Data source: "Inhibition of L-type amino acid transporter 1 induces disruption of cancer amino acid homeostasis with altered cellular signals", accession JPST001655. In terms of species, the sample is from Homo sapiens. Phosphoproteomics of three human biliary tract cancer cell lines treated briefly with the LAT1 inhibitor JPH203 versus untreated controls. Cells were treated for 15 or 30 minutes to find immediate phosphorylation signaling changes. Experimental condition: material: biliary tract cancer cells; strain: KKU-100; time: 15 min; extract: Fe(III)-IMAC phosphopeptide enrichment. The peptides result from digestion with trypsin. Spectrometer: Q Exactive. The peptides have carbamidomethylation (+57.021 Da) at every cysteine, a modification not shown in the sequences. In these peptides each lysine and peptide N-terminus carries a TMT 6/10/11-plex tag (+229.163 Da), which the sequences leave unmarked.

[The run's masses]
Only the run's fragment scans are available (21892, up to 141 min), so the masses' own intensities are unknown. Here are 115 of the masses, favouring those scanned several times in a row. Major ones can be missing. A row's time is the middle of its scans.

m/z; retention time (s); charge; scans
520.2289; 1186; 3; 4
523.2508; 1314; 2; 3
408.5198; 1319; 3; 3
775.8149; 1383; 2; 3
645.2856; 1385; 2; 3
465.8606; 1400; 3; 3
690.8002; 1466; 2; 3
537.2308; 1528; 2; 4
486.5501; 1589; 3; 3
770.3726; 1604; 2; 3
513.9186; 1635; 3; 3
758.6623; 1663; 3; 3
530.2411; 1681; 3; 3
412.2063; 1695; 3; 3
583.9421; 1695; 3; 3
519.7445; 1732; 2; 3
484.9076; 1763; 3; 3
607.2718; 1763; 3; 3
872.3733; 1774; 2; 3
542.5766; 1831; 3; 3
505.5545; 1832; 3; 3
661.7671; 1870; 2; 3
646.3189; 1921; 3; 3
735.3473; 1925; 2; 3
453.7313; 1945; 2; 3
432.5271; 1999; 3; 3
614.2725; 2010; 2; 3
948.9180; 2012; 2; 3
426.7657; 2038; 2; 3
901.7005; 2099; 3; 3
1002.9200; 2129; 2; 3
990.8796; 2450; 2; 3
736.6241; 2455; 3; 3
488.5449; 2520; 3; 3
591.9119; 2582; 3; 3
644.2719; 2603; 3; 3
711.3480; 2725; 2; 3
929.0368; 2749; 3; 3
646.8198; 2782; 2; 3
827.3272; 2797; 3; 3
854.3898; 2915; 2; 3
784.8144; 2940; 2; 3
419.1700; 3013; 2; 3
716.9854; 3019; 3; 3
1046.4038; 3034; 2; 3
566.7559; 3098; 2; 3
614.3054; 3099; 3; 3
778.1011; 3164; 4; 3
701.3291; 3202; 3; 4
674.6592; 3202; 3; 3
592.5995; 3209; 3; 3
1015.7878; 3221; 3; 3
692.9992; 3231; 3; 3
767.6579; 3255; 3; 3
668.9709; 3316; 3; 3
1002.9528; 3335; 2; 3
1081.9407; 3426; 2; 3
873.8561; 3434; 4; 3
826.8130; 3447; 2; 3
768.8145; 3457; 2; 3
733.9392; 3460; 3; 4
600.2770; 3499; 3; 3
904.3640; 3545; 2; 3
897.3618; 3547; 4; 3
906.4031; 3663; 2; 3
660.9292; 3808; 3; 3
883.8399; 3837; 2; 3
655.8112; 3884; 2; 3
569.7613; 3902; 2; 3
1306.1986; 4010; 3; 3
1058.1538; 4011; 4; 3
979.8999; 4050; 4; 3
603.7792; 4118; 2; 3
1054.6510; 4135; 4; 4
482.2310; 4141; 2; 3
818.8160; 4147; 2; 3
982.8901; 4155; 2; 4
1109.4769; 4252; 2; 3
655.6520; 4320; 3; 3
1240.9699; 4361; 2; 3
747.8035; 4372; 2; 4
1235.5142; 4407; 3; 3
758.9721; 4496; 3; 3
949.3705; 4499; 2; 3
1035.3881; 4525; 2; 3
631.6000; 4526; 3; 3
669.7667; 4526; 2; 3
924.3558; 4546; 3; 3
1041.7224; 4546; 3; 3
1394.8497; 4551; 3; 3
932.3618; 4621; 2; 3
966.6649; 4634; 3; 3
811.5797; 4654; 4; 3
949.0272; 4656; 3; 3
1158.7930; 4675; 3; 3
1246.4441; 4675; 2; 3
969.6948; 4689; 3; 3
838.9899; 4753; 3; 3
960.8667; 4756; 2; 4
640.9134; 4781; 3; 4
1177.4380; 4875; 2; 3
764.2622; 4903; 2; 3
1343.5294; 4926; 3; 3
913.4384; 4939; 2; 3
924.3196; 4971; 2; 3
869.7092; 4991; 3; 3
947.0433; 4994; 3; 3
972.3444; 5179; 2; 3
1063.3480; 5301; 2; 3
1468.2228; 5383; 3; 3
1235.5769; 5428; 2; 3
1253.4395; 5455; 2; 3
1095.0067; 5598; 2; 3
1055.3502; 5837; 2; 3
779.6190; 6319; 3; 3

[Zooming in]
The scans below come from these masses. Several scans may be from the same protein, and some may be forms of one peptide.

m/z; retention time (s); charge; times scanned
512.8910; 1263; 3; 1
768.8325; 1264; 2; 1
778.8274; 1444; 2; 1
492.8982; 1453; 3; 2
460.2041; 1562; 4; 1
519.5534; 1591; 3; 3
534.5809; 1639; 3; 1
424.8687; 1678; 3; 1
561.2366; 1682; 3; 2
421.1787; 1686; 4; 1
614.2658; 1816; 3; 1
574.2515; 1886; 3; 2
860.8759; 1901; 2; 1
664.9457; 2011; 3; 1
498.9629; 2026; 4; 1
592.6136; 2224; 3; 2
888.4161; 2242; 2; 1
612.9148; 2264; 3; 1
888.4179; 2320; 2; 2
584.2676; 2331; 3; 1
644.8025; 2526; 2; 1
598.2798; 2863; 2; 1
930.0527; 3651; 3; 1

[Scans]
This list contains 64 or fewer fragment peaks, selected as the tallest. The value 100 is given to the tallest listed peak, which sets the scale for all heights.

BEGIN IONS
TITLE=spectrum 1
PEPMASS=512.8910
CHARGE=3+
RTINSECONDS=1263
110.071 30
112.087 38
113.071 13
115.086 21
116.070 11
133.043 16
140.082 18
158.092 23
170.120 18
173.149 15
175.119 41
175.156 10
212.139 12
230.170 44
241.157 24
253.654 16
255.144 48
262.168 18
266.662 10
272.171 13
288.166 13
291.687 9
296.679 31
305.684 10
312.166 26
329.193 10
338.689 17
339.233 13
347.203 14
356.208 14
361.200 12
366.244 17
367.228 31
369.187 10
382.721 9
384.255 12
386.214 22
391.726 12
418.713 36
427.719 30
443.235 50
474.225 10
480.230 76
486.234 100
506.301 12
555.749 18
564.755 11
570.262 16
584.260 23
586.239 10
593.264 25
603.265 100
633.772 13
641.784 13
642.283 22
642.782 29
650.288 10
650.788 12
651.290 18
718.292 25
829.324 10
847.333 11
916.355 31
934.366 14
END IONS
Peak annotations:
  175.119 y1
  272.171 y2
  329.193 y3
  386.214 y4
  443.235 y5
  603.265 y6
  718.292 y7
  847.333 y8
  367.228 b1
  262.168 b2(2+)
  158.092 y1-NH3
  255.144 y2-NH3
  312.166 y3-NH3
  369.187 y4-NH3
  586.239 y6-NH3
  829.324 y8-H2O
  916.355 y9-H3PO4
  506.301 b2-NH3
  253.654 b2-NH3(2+)
  296.679 b3-H3PO4(2+)
  361.200 b4-H3PO4(2+)
  418.713 b5-H3PO4(2+)
  555.749 b8-H3PO4(2+)
  584.260 b9-H3PO4(2+)
  339.233 a1
  480.230 precursor-H3PO4(3+)
  110.071 immonium H
  112.087 immonium R-NH3
  133.043 immonium C(cam)
  230.170 whole tag
Candidates, best first:
1. HRS(ph)EDCGGGPR, probability 99%
Source protein: Transcription factor 20 (TCF20, Q9UGU0)

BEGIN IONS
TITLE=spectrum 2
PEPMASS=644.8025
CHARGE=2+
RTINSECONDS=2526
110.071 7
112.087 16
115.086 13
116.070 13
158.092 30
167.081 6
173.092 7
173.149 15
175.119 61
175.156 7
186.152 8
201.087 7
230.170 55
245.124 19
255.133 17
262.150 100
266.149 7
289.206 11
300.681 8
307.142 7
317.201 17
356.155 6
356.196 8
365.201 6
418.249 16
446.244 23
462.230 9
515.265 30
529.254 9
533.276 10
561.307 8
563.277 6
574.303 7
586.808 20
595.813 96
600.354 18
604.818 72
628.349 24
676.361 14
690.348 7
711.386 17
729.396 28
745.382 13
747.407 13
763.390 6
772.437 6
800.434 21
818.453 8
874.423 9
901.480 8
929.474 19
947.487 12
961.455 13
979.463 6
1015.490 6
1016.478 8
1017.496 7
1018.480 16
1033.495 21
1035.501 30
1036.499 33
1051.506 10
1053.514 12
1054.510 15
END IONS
Peak annotations:
  175.119 y1
  262.150 y2
  462.230 y4
  563.277 y5
  676.361 y6
  317.201 b1
  446.244 b2
  158.092 y1-NH3
  245.124 y2-NH3
  745.382 y7-H3PO4
  874.423 y8-H3PO4
  515.265 b3-H3PO4
  628.349 b4-H3PO4
  729.396 b5-H3PO4
  800.434 b6-H3PO4
  929.474 b7-H3PO4
  289.206 a1
  418.249 a2
  595.813 precursor-H3PO4(2+)
  173.092 internal TA
  201.087 internal AE
  112.087 immonium R-NH3
  230.170 whole tag
Candidates, best first:
1. SES(ph)LTAESR, probability 95%
Source protein: Probable E3 ubiquitin-protein ligase HERC1 (HERC1, Q15751)

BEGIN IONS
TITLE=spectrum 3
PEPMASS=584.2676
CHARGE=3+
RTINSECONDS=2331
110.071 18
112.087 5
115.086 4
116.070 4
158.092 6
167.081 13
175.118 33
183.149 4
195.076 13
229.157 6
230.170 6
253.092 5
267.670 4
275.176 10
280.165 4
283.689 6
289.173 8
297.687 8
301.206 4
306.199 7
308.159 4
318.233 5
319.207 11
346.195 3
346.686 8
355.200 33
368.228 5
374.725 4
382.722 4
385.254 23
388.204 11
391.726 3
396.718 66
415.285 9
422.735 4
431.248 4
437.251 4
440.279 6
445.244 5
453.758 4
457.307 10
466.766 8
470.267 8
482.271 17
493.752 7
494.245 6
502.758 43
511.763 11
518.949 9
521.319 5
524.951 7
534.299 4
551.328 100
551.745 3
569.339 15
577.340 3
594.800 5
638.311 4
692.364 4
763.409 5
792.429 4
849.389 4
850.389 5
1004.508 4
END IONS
Peak annotations:
  175.118 y1
  385.254 y3
  301.206 b1
  457.307 b2
  229.157 b2(2+)
  297.687 b3(2+)
  355.200 b4(2+)
  551.745 b7(2+)
  158.092 y1-NH3
  368.228 y3-NH3
  551.328 y5-H3PO4
  763.409 y7-H3PO4
  440.279 b2-NH3
  577.340 b3-NH3
  289.173 b3-NH3(2+)
  692.364 b4-NH3
  346.195 b4-H2O(2+)
  346.686 b4-NH3(2+)
  792.429 b5-H3PO4
  396.718 b5-H3PO4(2+)
  445.244 b6-H3PO4(2+)
  1004.508 b7-H3PO4
  502.758 b7-H3PO4(2+)
  253.092 internal HD
  110.071 immonium H
  112.087 immonium R-NH3
  230.170 whole tag
Candidates, best first:
1. ARHDT(ph)PDPS(ph)PLR, probability 99%
Source protein: BUD13 homolog (BUD13, Q9BRD0)

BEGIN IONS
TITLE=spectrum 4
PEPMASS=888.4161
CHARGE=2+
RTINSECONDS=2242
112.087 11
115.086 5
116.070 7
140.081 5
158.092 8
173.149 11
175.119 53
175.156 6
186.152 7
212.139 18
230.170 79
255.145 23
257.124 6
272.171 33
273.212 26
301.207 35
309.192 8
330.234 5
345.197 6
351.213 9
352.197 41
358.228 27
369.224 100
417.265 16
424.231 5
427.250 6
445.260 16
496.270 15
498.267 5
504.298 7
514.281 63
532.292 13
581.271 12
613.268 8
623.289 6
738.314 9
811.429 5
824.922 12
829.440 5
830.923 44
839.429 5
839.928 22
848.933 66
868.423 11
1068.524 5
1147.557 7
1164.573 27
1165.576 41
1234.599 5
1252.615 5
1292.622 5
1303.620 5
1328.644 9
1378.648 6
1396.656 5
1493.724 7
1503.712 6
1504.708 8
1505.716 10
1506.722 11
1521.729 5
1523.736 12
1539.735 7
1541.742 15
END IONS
Peak annotations:
  175.119 y1
  272.171 y2
  369.224 y3
  498.267 y4
  868.423 y8
  1164.573 y11
  738.314 y14(2+)
  301.207 b1
  358.228 b2
  445.260 b3
  158.092 y1-NH3
  255.145 y2-NH3
  351.213 y3-H2O
  352.197 y3-NH3
  427.250 b3-H2O
  514.281 b4-H3PO4
  273.212 a1
  330.234 a2
  417.265 a3
  839.429 precursor-H3PO4(2+)
  257.124 internal AQG
  112.087 immonium R-NH3
  230.170 whole tag
Candidates, best first:
1. AGSS(ph)PAQGAQNEPPR, probability 98%
Source protein: Transcription factor 20 (TCF20, Q9UGU0)

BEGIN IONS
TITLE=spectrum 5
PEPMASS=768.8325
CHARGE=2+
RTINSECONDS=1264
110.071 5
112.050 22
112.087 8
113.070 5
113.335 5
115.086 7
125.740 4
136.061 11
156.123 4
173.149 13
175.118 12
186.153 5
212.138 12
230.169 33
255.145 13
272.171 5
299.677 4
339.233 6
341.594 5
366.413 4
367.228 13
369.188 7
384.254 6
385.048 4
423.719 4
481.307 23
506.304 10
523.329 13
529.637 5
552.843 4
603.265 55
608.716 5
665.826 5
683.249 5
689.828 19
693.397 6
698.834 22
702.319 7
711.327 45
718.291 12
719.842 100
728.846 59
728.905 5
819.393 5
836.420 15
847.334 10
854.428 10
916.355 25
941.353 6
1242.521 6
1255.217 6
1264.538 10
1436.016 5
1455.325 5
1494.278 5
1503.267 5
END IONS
Same neutral mass as scan 1, in a different charge state and at about the same time. The peaks in common include that scan's b1, y1, y2, y6, y7 and y8.
Peak annotations:
  175.118 y1
  272.171 y2
  603.265 y6
  718.291 y7
  847.334 y8
  367.228 b1
  523.329 b2
  255.145 y2-NH3
  369.188 y4-NH3
  916.355 y9-H3PO4
  506.304 b2-NH3
  836.420 b5-H3PO4
  339.233 a1
  719.842 precursor-H3PO4(2+)
  110.071 immonium H
  112.087 immonium R-NH3
  230.169 whole tag
Candidates, best first:
1. HRS(ph)EDCGGGPR, probability 99%
Source protein: Transcription factor 20 (TCF20, Q9UGU0)

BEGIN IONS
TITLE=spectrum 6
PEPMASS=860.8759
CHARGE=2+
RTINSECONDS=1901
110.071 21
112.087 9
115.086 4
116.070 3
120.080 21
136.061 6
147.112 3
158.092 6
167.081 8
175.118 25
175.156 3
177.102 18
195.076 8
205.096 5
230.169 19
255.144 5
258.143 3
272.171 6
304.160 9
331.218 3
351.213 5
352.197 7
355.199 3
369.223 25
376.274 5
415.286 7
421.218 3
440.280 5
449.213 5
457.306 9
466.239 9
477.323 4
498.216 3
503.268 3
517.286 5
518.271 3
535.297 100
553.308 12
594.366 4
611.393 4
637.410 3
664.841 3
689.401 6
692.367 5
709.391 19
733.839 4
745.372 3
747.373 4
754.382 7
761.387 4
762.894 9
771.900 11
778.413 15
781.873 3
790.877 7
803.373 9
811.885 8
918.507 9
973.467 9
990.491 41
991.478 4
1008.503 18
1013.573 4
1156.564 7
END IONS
Peak annotations:
  175.118 y1
  272.171 y2
  369.223 y3
  457.306 b2
  594.366 b3
  709.391 b4
  158.092 y1-NH3
  255.144 y2-NH3
  351.213 y3-H2O
  352.197 y3-NH3
  535.297 y5-H3PO4
  747.373 y7-H3PO4
  440.280 b2-NH3
  692.367 b4-NH3
  778.413 b5-H3PO4
  990.491 b7-H3PO4
  811.885 precursor-H3PO4(2+)
  110.071 immonium H
  112.087 immonium R-NH3
  230.169 whole tag
Candidates, best first:
1. ARHDS(ph)PDPS(ph)PPR, probability 99%
Source protein: BUD13 homolog (BUD13, Q9BRD0)

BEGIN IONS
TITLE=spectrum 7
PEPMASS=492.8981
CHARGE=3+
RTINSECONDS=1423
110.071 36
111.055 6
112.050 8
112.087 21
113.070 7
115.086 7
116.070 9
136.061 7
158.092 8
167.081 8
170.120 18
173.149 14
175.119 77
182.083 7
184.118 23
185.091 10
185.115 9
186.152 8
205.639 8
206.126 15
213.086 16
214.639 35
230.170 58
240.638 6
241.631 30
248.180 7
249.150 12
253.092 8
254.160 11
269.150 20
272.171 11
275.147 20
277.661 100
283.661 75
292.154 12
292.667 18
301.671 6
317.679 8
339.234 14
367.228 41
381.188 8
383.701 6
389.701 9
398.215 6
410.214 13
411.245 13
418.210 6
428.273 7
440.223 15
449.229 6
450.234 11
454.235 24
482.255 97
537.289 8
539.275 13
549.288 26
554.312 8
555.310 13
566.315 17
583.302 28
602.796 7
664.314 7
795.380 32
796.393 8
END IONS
Peak annotations:
  175.119 y1
  428.273 y3
  214.639 y3(2+)
  367.228 b1
  184.118 b1(2+)
  482.255 b2
  241.631 b2(2+)
  583.302 b3
  292.154 b3(2+)
  795.380 b5
  158.092 y1-NH3
  411.245 y3-NH3
  206.126 y3-NH3(2+)
  249.150 y4-H3PO4(2+)
  292.667 y5-H3PO4(2+)
  449.229 y8-H3PO4(2+)
  602.796 b9-H3PO4(2+)
  339.234 a1
  555.310 a3
  185.091 internal PD-CO
  213.086 internal PD
  254.160 internal PR
  110.071 immonium H
  112.087 immonium R-NH3
  230.170 whole tag
Candidates, best first:
1. HDTPDSS(ph)PRR, probability 95%
Source protein: BUD13 homolog (BUD13, Q9BRD0)

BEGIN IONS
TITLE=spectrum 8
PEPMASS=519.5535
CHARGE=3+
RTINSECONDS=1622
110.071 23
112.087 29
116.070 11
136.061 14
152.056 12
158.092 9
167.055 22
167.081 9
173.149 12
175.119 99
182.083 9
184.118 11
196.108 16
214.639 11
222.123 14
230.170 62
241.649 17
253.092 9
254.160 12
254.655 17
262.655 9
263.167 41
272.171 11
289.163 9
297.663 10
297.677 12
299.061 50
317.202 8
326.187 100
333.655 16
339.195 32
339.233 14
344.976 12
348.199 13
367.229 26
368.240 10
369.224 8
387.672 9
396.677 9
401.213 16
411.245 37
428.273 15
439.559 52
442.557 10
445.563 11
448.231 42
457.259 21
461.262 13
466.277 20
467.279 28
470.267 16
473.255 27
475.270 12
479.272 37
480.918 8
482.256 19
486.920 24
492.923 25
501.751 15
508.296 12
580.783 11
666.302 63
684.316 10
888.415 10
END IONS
Peak annotations:
  175.119 y1
  428.273 y3
  214.639 y3(2+)
  263.167 y4(2+)
  367.229 b1
  184.118 b1(2+)
  482.256 b2
  158.092 y1-NH3
  411.245 y3-NH3
  508.296 y4-NH3
  254.655 y4-NH3(2+)
  297.677 y5-H3PO4(2+)
  348.199 y6-H3PO4(2+)
  666.302 b4-H3PO4
  333.655 b4-H3PO4(2+)
  339.233 a1
  110.071 immonium H
  112.087 immonium R-NH3
  230.170 whole tag
Candidates, best first:
1. HDS(ph)DTS(ph)PPRR, probability 90%
Source protein: BUD13 homolog (BUD13, Q9BRD0)

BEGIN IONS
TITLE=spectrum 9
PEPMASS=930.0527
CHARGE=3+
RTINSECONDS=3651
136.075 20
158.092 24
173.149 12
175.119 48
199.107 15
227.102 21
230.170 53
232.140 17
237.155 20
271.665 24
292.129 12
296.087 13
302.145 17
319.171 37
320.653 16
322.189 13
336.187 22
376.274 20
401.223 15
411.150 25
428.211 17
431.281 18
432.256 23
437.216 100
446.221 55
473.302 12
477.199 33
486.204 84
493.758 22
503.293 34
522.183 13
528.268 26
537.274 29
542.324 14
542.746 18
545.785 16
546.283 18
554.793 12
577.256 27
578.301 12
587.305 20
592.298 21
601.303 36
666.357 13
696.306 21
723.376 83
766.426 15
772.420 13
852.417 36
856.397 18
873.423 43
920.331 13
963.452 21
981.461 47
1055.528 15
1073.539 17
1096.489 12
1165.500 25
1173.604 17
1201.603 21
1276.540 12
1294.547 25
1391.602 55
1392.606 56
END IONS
Peak annotations:
  175.119 y1
  232.140 y2
  319.171 y3
  432.256 y4
  503.293 y5
  666.357 y6
  723.376 y7
  852.417 y8
  981.461 y9
  1096.489 y10
  473.302 b2
  237.155 b2(2+)
  320.653 b3(2+)
  486.204 b6(2+)
  542.746 b7(2+)
  158.092 y1-NH3
  302.145 y3-NH3
  963.452 y9-H2O
  1165.500 y11-H3PO4
  1294.547 y12-H3PO4
  1391.602 y13-H3PO4
  696.306 y13-H3PO4(2+)
  542.324 b3-H3PO4
  271.665 b3-H3PO4(2+)
  336.187 b4-H3PO4(2+)
  873.423 b6-H3PO4
  437.216 b6-H3PO4(2+)
  477.199 b6-H2O(2+)
  493.758 b7-H3PO4(2+)
  1073.539 b8-H3PO4
  537.274 b8-H3PO4(2+)
  577.256 b8-H2O(2+)
  1201.603 b9-H3PO4
  601.303 b9-H3PO4(2+)
  199.107 internal PE-CO
  227.102 internal PE
  292.129 internal GYA
  136.075 immonium Y
  230.170 whole tag
  1392.606 y13-H3PO4 iso1
Candidates, best first:
1. SRS(ph)ESDLSQPES(ph)DEEGYALSGR, probability 95%
Source protein: Probable E3 ubiquitin-protein ligase HERC1 (HERC1, Q15751)

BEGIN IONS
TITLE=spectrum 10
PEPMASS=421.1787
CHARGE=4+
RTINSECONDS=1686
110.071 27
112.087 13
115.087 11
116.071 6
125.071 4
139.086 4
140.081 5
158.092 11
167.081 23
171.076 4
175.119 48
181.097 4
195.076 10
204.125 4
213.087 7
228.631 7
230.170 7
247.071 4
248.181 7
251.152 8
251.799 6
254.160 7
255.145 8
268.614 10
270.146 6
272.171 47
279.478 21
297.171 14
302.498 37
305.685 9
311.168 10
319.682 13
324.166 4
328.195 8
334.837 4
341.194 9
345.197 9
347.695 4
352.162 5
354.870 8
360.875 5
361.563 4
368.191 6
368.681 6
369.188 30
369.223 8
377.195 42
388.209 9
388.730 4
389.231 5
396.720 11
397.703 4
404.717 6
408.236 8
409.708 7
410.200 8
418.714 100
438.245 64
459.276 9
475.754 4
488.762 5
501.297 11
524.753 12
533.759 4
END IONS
Peak annotations:
  175.119 y1
  272.171 y2
  268.614 y4(2+)
  345.197 b1
  501.297 b2
  251.152 b2(2+)
  319.682 b3(2+)
  377.195 b4(2+)
  251.799 b4(3+)
  158.092 y1-NH3
  254.160 y2-H2O
  255.145 y2-NH3
  341.194 y3-H3PO4
  438.245 y4-H3PO4
  311.168 b3-NH3(2+)
  368.191 b4-H2O(2+)
  368.681 b4-NH3(2+)
  418.714 b5-H3PO4(2+)
  524.753 b7-H3PO4(2+)
  213.087 internal PD
  110.071 immonium H
  112.087 immonium R-NH3
  230.170 whole tag
Candidates, best first:
1. DRHDT(ph)PDPS(ph)PR, probability 99%
Source protein: BUD13 homolog (BUD13, Q9BRD0)

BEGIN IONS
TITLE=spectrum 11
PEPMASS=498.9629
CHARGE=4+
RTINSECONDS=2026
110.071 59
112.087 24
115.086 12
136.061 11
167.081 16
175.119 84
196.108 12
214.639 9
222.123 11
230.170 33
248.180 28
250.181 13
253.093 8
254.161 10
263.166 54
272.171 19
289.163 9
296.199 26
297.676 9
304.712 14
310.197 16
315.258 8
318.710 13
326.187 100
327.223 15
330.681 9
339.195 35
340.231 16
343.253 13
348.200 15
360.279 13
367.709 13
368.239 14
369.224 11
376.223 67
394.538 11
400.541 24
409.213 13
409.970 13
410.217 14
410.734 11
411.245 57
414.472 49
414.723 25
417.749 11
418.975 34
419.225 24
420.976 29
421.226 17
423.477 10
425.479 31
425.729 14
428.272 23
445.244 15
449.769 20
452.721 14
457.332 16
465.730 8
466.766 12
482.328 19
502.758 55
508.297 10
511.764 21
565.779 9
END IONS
Peak annotations:
  175.119 y1
  428.272 y3
  214.639 y3(2+)
  263.166 y4(2+)
  343.253 b1
  250.181 b2(2+)
  318.710 b3(2+)
  376.223 b4(2+)
  411.245 y3-NH3
  508.297 y4-NH3
  297.676 y5-H3PO4(2+)
  348.200 y6-H3PO4(2+)
  482.328 b2-NH3
  310.197 b3-NH3(2+)
  367.709 b4-NH3(2+)
  410.734 b5-H3PO4(2+)
  315.258 a1
  110.071 immonium H
  112.087 immonium R-NH3
  230.170 whole tag
Candidates, best first:
1. IRHDS(ph)S(ph)DTS(ph)PPRR, probability 50%
2. IRHDS(ph)SDT(ph)S(ph)PPRR, probability 40%
3. IRHDSS(ph)DT(ph)S(ph)PPRR, probability 5%
Positional isomers that this scan does not fully resolve.
Source protein: BUD13 homolog (BUD13, Q9BRD0)

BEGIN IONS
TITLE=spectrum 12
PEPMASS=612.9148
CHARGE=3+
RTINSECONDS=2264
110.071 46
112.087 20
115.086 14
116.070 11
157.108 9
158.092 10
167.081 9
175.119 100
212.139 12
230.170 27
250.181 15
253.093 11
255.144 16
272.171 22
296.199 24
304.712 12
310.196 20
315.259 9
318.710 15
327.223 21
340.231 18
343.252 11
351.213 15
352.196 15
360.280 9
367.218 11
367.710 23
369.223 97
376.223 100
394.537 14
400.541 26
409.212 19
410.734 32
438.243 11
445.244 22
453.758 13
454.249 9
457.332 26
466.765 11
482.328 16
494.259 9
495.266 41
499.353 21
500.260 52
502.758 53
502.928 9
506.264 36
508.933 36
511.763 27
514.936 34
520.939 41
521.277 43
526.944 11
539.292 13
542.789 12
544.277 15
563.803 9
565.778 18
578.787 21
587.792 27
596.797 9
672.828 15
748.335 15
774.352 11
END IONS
Peak annotations:
  175.119 y1
  272.171 y2
  369.223 y3
  343.252 b1
  499.353 b2
  250.181 b2(2+)
  318.710 b3(2+)
  376.223 b4(2+)
  157.108 y1-H2O
  158.092 y1-NH3
  255.144 y2-NH3
  351.213 y3-H2O
  352.196 y3-NH3
  438.243 y4-H3PO4
  482.328 b2-NH3
  310.196 b3-NH3(2+)
  367.218 b4-H2O(2+)
  367.710 b4-NH3(2+)
  410.734 b5-H3PO4(2+)
  454.249 b6-H3PO4(2+)
  511.763 b7-H3PO4(2+)
  315.259 a1
  253.093 internal HD
  110.071 immonium H
  112.087 immonium R-NH3
  230.170 whole tag
Candidates, best first:
1. IRHDS(ph)SDT(ph)S(ph)PPR, probability 55%
2. IRHDS(ph)S(ph)DTS(ph)PPR, probability 35%
3. IRHDSS(ph)DT(ph)S(ph)PPR, probability 5%
Positional isomers that this scan does not fully resolve.
Source protein: BUD13 homolog (BUD13, Q9BRD0)

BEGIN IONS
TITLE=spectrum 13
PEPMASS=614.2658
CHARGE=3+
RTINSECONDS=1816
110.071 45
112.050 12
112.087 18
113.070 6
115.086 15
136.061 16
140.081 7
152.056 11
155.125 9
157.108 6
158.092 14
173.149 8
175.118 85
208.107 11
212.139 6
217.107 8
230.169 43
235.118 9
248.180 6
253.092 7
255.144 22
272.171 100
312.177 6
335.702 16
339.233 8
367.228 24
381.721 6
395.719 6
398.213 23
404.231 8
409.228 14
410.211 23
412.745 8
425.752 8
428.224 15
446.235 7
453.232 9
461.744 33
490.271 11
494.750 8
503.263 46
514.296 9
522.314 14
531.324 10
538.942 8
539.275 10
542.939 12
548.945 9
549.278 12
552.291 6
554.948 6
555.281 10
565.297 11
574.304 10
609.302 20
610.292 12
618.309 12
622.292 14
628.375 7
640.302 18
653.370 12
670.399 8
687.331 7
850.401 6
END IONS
Peak annotations:
  175.118 y1
  272.171 y2
  367.228 b1
  514.296 b2
  670.399 b3
  335.702 b3(2+)
  404.231 b4(2+)
  461.744 b5(2+)
  157.108 y1-H2O
  158.092 y1-NH3
  255.144 y2-NH3
  428.224 y4-H3PO4
  640.302 y6-H3PO4
  653.370 b3-NH3
  395.719 b4-NH3(2+)
  453.232 b5-NH3(2+)
  503.263 b6-H3PO4(2+)
  609.302 b8-H3PO4(2+)
  339.233 a1
  253.092 internal HD
  110.071 immonium H
  112.087 immonium R-NH3
  230.169 whole tag
Candidates, best first:
1. HFRHDT(ph)PDSS(ph)PR, probability 85%
Source protein: BUD13 homolog (BUD13, Q9BRD0)

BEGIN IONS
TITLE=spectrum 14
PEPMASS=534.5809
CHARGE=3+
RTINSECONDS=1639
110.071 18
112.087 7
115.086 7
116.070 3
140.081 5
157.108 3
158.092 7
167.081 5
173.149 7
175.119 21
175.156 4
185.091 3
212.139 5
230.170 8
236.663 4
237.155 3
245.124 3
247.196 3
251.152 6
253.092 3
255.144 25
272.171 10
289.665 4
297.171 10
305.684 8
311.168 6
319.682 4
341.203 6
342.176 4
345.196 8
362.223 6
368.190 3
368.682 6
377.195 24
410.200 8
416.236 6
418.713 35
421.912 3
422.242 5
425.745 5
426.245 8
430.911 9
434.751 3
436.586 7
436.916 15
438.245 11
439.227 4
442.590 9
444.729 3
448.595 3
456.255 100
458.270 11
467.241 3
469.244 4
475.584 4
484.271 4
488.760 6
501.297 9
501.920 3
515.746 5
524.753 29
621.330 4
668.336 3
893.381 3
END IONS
Compared with scan 10, the neutral mass is about 79.96 Da lighter. The peaks in common include scan 10's b1, b2, b2(2+), b3(2+), b4(2+), y1 and y2.
Peak annotations:
  175.119 y1
  272.171 y2
  456.255 y4
  668.336 y6
  345.196 b1
  501.297 b2
  251.152 b2(2+)
  319.682 b3(2+)
  377.195 b4(2+)
  157.108 y1-H2O
  158.092 y1-NH3
  255.144 y2-NH3
  342.176 y3-NH3
  438.245 y4-H2O
  439.227 y4-NH3
  484.271 b2-NH3
  621.330 b3-NH3
  311.168 b3-NH3(2+)
  368.190 b4-H2O(2+)
  368.682 b4-NH3(2+)
  418.713 b5-H3PO4(2+)
  467.241 b6-H3PO4(2+)
  524.753 b7-H3PO4(2+)
  501.920 precursor-H3PO4(3+)
  167.081 internal PS-H2O
  185.091 internal PS
  253.092 internal HD
  110.071 immonium H
  112.087 immonium R-NH3
  230.170 whole tag
Candidates, best first:
1. DRHDT(ph)PDPSPR, probability 99%
Source protein: BUD13 homolog (BUD13, Q9BRD0)

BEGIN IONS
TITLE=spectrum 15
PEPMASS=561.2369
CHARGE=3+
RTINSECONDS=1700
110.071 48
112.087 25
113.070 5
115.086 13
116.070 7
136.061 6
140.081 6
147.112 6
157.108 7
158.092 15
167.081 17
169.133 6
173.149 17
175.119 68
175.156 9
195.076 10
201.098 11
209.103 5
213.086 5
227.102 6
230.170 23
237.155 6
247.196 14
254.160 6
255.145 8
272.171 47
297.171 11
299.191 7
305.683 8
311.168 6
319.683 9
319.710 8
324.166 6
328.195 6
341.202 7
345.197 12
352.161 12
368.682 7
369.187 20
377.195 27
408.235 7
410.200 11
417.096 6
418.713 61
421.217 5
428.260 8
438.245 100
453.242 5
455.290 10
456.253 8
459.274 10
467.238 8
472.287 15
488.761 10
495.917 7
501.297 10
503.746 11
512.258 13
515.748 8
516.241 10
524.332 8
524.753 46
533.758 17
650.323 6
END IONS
The same neutral mass as scan 10, at another charge and at about the same time. Recurring here: that scan's b1, b2, b3(2+), b4(2+), y1 and y2.
Peak annotations:
  175.119 y1
  272.171 y2
  345.197 b1
  501.297 b2
  319.683 b3(2+)
  377.195 b4(2+)
  157.108 y1-H2O
  158.092 y1-NH3
  254.160 y2-H2O
  255.145 y2-NH3
  438.245 y4-H3PO4
  650.323 y6-H3PO4
  311.168 b3-NH3(2+)
  368.682 b4-NH3(2+)
  418.713 b5-H3PO4(2+)
  467.238 b6-H3PO4(2+)
  524.753 b7-H3PO4(2+)
  213.086 internal PD
  110.071 immonium H
  112.087 immonium R-NH3
  230.170 whole tag
Candidates, best first:
1. DRHDT(ph)PDPS(ph)PR, probability 99%
Source protein: BUD13 homolog (BUD13, Q9BRD0)

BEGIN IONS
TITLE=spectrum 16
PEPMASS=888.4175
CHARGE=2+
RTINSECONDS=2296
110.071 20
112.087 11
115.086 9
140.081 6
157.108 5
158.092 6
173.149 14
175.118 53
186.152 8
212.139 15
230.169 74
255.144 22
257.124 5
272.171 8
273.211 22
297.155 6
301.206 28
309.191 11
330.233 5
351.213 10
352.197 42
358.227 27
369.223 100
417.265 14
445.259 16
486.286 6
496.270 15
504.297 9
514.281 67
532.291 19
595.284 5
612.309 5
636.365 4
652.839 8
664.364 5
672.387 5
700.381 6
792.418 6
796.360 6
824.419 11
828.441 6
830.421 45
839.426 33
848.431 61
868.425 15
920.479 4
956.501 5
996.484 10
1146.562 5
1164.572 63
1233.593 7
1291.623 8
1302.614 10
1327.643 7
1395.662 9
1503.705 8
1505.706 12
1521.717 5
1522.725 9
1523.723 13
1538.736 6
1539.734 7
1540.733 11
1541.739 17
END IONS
Same precursor as scan 4. Shared peaks include scan 4's b1, b2, b3, y1, y2, y3, y8 and y11.
Peak annotations:
  175.118 y1
  272.171 y2
  369.223 y3
  612.309 y5
  868.425 y8
  996.484 y9
  1164.572 y11
  301.206 b1
  358.227 b2
  445.259 b3
  157.108 y1-H2O
  158.092 y1-NH3
  255.144 y2-NH3
  351.213 y3-H2O
  352.197 y3-NH3
  595.284 y5-NH3
  1146.562 y11-H2O
  1233.593 y12-H3PO4
  514.281 b4-H3PO4
  273.211 a1
  330.233 a2
  417.265 a3
  839.426 precursor-H3PO4(2+)
  257.124 internal AQG
  297.155 internal PAQ
  112.087 immonium R-NH3
  230.169 whole tag
Candidates, best first:
1. AGSS(ph)PAQGAQNEPPR, probability 99%
Source protein: Transcription factor 20 (TCF20, Q9UGU0)

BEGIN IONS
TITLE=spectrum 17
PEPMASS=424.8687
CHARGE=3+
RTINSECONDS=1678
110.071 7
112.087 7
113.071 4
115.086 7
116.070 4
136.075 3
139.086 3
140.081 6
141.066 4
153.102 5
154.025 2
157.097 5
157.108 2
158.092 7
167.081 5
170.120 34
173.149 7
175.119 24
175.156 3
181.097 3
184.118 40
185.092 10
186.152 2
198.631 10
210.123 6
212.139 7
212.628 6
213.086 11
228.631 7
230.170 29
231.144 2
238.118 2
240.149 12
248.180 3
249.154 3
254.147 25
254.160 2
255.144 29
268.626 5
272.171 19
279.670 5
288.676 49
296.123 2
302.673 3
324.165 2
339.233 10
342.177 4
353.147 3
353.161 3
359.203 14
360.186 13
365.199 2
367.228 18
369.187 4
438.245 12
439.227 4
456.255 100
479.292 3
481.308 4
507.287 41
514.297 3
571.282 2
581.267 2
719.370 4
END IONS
Peak annotations:
  175.119 y1
  272.171 y2
  359.203 y3
  456.255 y4
  228.631 y4(2+)
  571.282 y5
  367.228 b1
  184.118 b1(2+)
  212.628 b2(2+)
  157.108 y1-H2O
  158.092 y1-NH3
  254.160 y2-H2O
  255.144 y2-NH3
  342.177 y3-NH3
  438.245 y4-H2O
  439.227 y4-NH3
  507.287 b3-H3PO4
  254.147 b3-H3PO4(2+)
  302.673 b4-H3PO4(2+)
  719.370 b5-H3PO4
  360.186 b5-H3PO4(2+)
  339.233 a1
  157.097 internal PS-CO
  167.081 internal PS-H2O
  185.092 internal PS
  213.086 internal PD
  110.071 immonium H
  112.087 immonium R-NH3
  230.170 whole tag
Candidates, best first:
1. HGT(ph)PDPSPR, probability 99%
Source protein: BUD13 homolog (BUD13, Q9BRD0)

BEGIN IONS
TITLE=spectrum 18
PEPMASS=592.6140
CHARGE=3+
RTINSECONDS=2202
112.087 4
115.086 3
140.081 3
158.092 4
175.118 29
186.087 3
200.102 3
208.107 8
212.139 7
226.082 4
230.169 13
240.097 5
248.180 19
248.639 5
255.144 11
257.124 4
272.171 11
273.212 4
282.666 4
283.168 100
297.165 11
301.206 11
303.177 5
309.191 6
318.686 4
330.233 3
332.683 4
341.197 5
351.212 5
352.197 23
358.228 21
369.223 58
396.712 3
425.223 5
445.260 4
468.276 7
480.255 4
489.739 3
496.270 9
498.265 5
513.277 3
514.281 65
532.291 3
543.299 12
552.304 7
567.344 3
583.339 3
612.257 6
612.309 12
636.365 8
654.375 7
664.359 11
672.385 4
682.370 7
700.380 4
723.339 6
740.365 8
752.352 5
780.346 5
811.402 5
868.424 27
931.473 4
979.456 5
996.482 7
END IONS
The same neutral mass as scan 16, at another charge, but 2 min earlier. Recurring here: that scan's b2, b3, y1, y2, y3, y5, y8 and y9.
Peak annotations:
  175.118 y1
  272.171 y2
  369.223 y3
  498.265 y4
  612.309 y5
  740.365 y6
  811.402 y7
  868.424 y8
  996.482 y9
  301.206 b1
  358.228 b2
  445.260 b3
  612.257 b4
  780.346 b6
  158.092 y1-NH3
  255.144 y2-NH3
  351.212 y3-H2O
  352.197 y3-NH3
  480.255 y4-H2O
  723.339 y6-NH3
  979.456 y9-NH3
  489.739 y9-H2O(2+)
  514.281 b4-H3PO4
  682.370 b6-H3PO4
  273.212 a1
  330.233 a2
  752.352 a6
  186.087 internal QG
  200.102 internal AQ
  257.124 internal AQG
  112.087 immonium R-NH3
  230.169 whole tag
Candidates, best first:
1. AGSS(ph)PAQGAQNEPPR, probability 98%
Source protein: Transcription factor 20 (TCF20, Q9UGU0)

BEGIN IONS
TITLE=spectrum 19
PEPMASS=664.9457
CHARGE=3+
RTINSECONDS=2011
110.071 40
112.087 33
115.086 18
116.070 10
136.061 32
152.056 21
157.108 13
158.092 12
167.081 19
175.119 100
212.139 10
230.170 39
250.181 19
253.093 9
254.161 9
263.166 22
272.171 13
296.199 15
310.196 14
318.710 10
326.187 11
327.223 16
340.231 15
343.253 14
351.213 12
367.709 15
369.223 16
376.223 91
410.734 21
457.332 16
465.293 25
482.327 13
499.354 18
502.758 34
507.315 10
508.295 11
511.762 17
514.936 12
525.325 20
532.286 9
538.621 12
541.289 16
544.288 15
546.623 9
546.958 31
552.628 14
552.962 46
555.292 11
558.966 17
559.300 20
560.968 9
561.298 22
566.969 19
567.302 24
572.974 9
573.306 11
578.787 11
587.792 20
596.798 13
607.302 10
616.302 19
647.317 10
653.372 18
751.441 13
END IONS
Peak annotations:
  175.119 y1
  525.325 y4
  263.166 y4(2+)
  343.253 b1
  499.354 b2
  250.181 b2(2+)
  318.710 b3(2+)
  751.441 b4
  376.223 b4(2+)
  157.108 y1-H2O
  158.092 y1-NH3
  507.315 y4-H2O
  508.295 y4-NH3
  482.327 b2-NH3
  310.196 b3-NH3(2+)
  367.709 b4-NH3(2+)
  410.734 b5-H3PO4(2+)
  511.762 b7-H3PO4(2+)
  351.213 internal PPR
  110.071 immonium H
  112.087 immonium R-NH3
  230.170 whole tag
Candidates, best first:
1. IRHDS(ph)SDT(ph)S(ph)PPRR, probability 60%
2. IRHDSS(ph)DT(ph)S(ph)PPRR, probability 25%
3. IRHDS(ph)S(ph)DTS(ph)PPRR, probability 10%
Positional isomers that this scan does not fully resolve.
Source protein: BUD13 homolog (BUD13, Q9BRD0)

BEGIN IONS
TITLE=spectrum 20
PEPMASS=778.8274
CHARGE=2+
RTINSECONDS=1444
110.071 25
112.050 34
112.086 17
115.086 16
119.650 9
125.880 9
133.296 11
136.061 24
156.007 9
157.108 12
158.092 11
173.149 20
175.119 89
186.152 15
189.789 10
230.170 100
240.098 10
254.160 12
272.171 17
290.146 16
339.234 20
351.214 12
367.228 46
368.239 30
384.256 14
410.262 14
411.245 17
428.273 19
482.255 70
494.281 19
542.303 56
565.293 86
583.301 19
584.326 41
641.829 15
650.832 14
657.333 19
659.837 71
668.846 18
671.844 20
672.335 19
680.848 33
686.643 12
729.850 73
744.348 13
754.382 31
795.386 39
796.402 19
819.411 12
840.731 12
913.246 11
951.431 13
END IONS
Compared with scan 7, this peptide measures about 79.97 Da heavier. Shared peaks include scan 7's b1, b2, y1 and y3.
Peak annotations:
  175.119 y1
  428.273 y3
  367.228 b1
  482.255 b2
  157.108 y1-H2O
  158.092 y1-NH3
  410.262 y3-H2O
  411.245 y3-NH3
  584.326 y5-H3PO4
  796.402 y7-H3PO4
  565.293 b3-H3PO4
  339.234 a1
  729.850 precursor-H3PO4(2+)
  110.071 immonium H
  112.086 immonium R-NH3
  230.170 whole tag
Candidates, best first:
1. HDT(ph)PDSS(ph)PRR, probability 85%
2. HDTPDS(ph)S(ph)PRR, probability 5%
Positional isomers that this scan does not fully resolve.
Source protein: BUD13 homolog (BUD13, Q9BRD0)

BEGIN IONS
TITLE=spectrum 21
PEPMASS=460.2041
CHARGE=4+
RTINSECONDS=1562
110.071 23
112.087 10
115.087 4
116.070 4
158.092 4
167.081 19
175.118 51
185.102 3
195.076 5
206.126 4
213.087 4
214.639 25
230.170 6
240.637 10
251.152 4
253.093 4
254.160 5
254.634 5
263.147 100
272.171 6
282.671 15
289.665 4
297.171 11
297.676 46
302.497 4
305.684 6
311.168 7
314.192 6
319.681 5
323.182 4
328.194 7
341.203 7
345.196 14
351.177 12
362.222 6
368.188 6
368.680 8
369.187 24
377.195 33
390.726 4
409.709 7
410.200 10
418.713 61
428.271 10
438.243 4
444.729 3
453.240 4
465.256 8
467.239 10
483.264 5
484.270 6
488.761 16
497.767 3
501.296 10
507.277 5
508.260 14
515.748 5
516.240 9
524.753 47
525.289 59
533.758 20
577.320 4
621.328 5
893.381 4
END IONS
Compared with scan 15, the neutral mass is about 156.10 Da heavier. Recurring here: scan 15's b1, b2, b3(2+), b4(2+) and y1. Shifted by that mass: that scan's y2 to 428.271 (y3 here).
Peak annotations:
  175.118 y1
  428.271 y3
  214.639 y3(2+)
  345.196 b1
  501.296 b2
  251.152 b2(2+)
  319.681 b3(2+)
  377.195 b4(2+)
  158.092 y1-NH3
  314.192 y2-NH3
  206.126 y3-NH3(2+)
  297.676 y5-H3PO4(2+)
  484.270 b2-NH3
  621.328 b3-NH3
  311.168 b3-NH3(2+)
  368.188 b4-H2O(2+)
  368.680 b4-NH3(2+)
  418.713 b5-H3PO4(2+)
  467.239 b6-H3PO4(2+)
  524.753 b7-H3PO4(2+)
  213.087 internal PD
  253.093 internal HD
  254.160 internal PR
  110.071 immonium H
  112.087 immonium R-NH3
  230.170 whole tag
Candidates, best first:
1. DRHDT(ph)PDPS(ph)PRR, probability 99%
Source protein: BUD13 homolog (BUD13, Q9BRD0)

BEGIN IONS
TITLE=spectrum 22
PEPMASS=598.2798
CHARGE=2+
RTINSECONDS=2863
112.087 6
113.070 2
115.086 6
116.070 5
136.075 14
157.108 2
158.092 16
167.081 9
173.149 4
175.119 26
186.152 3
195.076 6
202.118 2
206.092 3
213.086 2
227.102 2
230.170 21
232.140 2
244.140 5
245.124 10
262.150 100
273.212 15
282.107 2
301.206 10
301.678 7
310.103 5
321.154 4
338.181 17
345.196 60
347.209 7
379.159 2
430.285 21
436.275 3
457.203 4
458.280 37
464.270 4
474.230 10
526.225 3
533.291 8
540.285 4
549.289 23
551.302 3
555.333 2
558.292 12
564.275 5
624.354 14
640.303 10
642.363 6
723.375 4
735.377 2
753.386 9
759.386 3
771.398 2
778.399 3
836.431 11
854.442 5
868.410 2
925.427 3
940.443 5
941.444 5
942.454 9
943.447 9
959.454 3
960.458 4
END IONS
Peak annotations:
  175.119 y1
  262.150 y2
  474.230 y4
  345.196 b1
  458.280 b2
  555.333 b3
  157.108 y1-H2O
  158.092 y1-NH3
  244.140 y2-H2O
  245.124 y2-NH3
  457.203 y4-NH3
  640.303 y6-H3PO4
  753.386 y7-H3PO4
  624.354 b4-H3PO4
  836.431 b6-H3PO4
  430.285 a2
  549.289 precursor-H3PO4(2+)
  213.086 internal PD
  112.087 immonium R-NH3
  230.170 whole tag
Candidates, best first:
1. DLPS(ph)PDSR, probability 99%
Source protein: Transcription factor 20 (TCF20, Q9UGU0)

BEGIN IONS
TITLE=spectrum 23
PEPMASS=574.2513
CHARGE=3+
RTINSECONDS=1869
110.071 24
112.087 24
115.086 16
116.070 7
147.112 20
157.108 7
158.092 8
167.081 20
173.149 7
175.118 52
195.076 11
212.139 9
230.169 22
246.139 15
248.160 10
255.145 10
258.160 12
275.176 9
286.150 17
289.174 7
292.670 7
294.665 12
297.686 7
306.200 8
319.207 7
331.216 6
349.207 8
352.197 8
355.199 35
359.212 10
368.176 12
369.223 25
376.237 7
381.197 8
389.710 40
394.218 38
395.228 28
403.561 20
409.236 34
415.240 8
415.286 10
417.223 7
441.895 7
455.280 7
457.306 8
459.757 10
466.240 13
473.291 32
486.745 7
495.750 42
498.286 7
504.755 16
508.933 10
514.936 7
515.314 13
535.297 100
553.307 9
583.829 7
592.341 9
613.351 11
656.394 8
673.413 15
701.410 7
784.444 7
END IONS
Same neutral mass as scan 6, in a different charge state. The peaks in common include that scan's b2, y1 and y3.
Peak annotations:
  175.118 y1
  369.223 y3
  457.306 b2
  297.686 b3(2+)
  355.199 b4(2+)
  157.108 y1-H2O
  158.092 y1-NH3
  255.145 y2-NH3
  352.197 y3-NH3
  535.297 y5-H3PO4
  289.174 b3-NH3(2+)
  389.710 b5-H3PO4(2+)
  495.750 b7-H3PO4(2+)
  110.071 immonium H
  112.087 immonium R-NH3
  230.169 whole tag
Candidates, best first:
1. ARHDS(ph)PDPS(ph)PPR, probability 99%
Source protein: BUD13 homolog (BUD13, Q9BRD0)

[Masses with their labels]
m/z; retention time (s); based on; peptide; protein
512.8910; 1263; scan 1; HRS(ph)EDCGGGPR; TCF20
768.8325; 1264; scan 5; HRS(ph)EDCGGGPR; TCF20
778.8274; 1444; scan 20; HDT(ph)PDSS(ph)PRR (site uncertain); BUD13
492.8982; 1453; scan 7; HDTPDSS(ph)PRR; BUD13
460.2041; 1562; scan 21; DRHDT(ph)PDPS(ph)PRR; BUD13
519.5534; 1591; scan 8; HDS(ph)DTS(ph)PPRR; BUD13
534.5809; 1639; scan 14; DRHDT(ph)PDPSPR; BUD13
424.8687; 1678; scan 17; HGT(ph)PDPSPR; BUD13
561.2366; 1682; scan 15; DRHDT(ph)PDPS(ph)PR; BUD13
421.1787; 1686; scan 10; DRHDT(ph)PDPS(ph)PR; BUD13
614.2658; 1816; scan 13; HFRHDT(ph)PDSS(ph)PR; BUD13
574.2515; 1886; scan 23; ARHDS(ph)PDPS(ph)PPR; BUD13
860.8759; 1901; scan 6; ARHDS(ph)PDPS(ph)PPR; BUD13
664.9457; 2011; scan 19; IRHDS(ph)SDT(ph)S(ph)PPRR (site uncertain); BUD13
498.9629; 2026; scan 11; IRHDS(ph)S(ph)DTS(ph)PPRR (site uncertain); BUD13
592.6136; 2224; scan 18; AGSS(ph)PAQGAQNEPPR; TCF20
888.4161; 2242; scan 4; AGSS(ph)PAQGAQNEPPR; TCF20
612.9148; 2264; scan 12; IRHDS(ph)SDT(ph)S(ph)PPR (site uncertain); BUD13
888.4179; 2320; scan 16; AGSS(ph)PAQGAQNEPPR; TCF20
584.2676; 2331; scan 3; ARHDT(ph)PDPS(ph)PLR; BUD13
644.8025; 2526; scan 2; SES(ph)LTAESR; HERC1
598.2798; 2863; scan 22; DLPS(ph)PDSR; TCF20
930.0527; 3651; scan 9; SRS(ph)ESDLSQPES(ph)DEEGYALSGR; HERC1

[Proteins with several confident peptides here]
- Scans 1, 4, 5, 16, 18 and 22: 3 peptides of Transcription factor 20 (TCF20, Q9UGU0). These scans cover residues 556-570, 1319-1326 and 1790-1800 of its 1960 residues.
- Scans 2 and 9: 2 peptides of Probable E3 ubiquitin-protein ligase HERC1 (HERC1, Q15751). These scans cover residues 1489-1497 and 1510-1531 of its 4861 residues.
- Scans 3, 6, 7, 8, 10, 11, 12, 13, 14, 15, 17, 19, 20, 21 and 23: 10 peptides of BUD13 homolog (BUD13, Q9BRD0). These scans cover residues 118-130, 133-141, 143-166 and 170-204 of its 619 residues.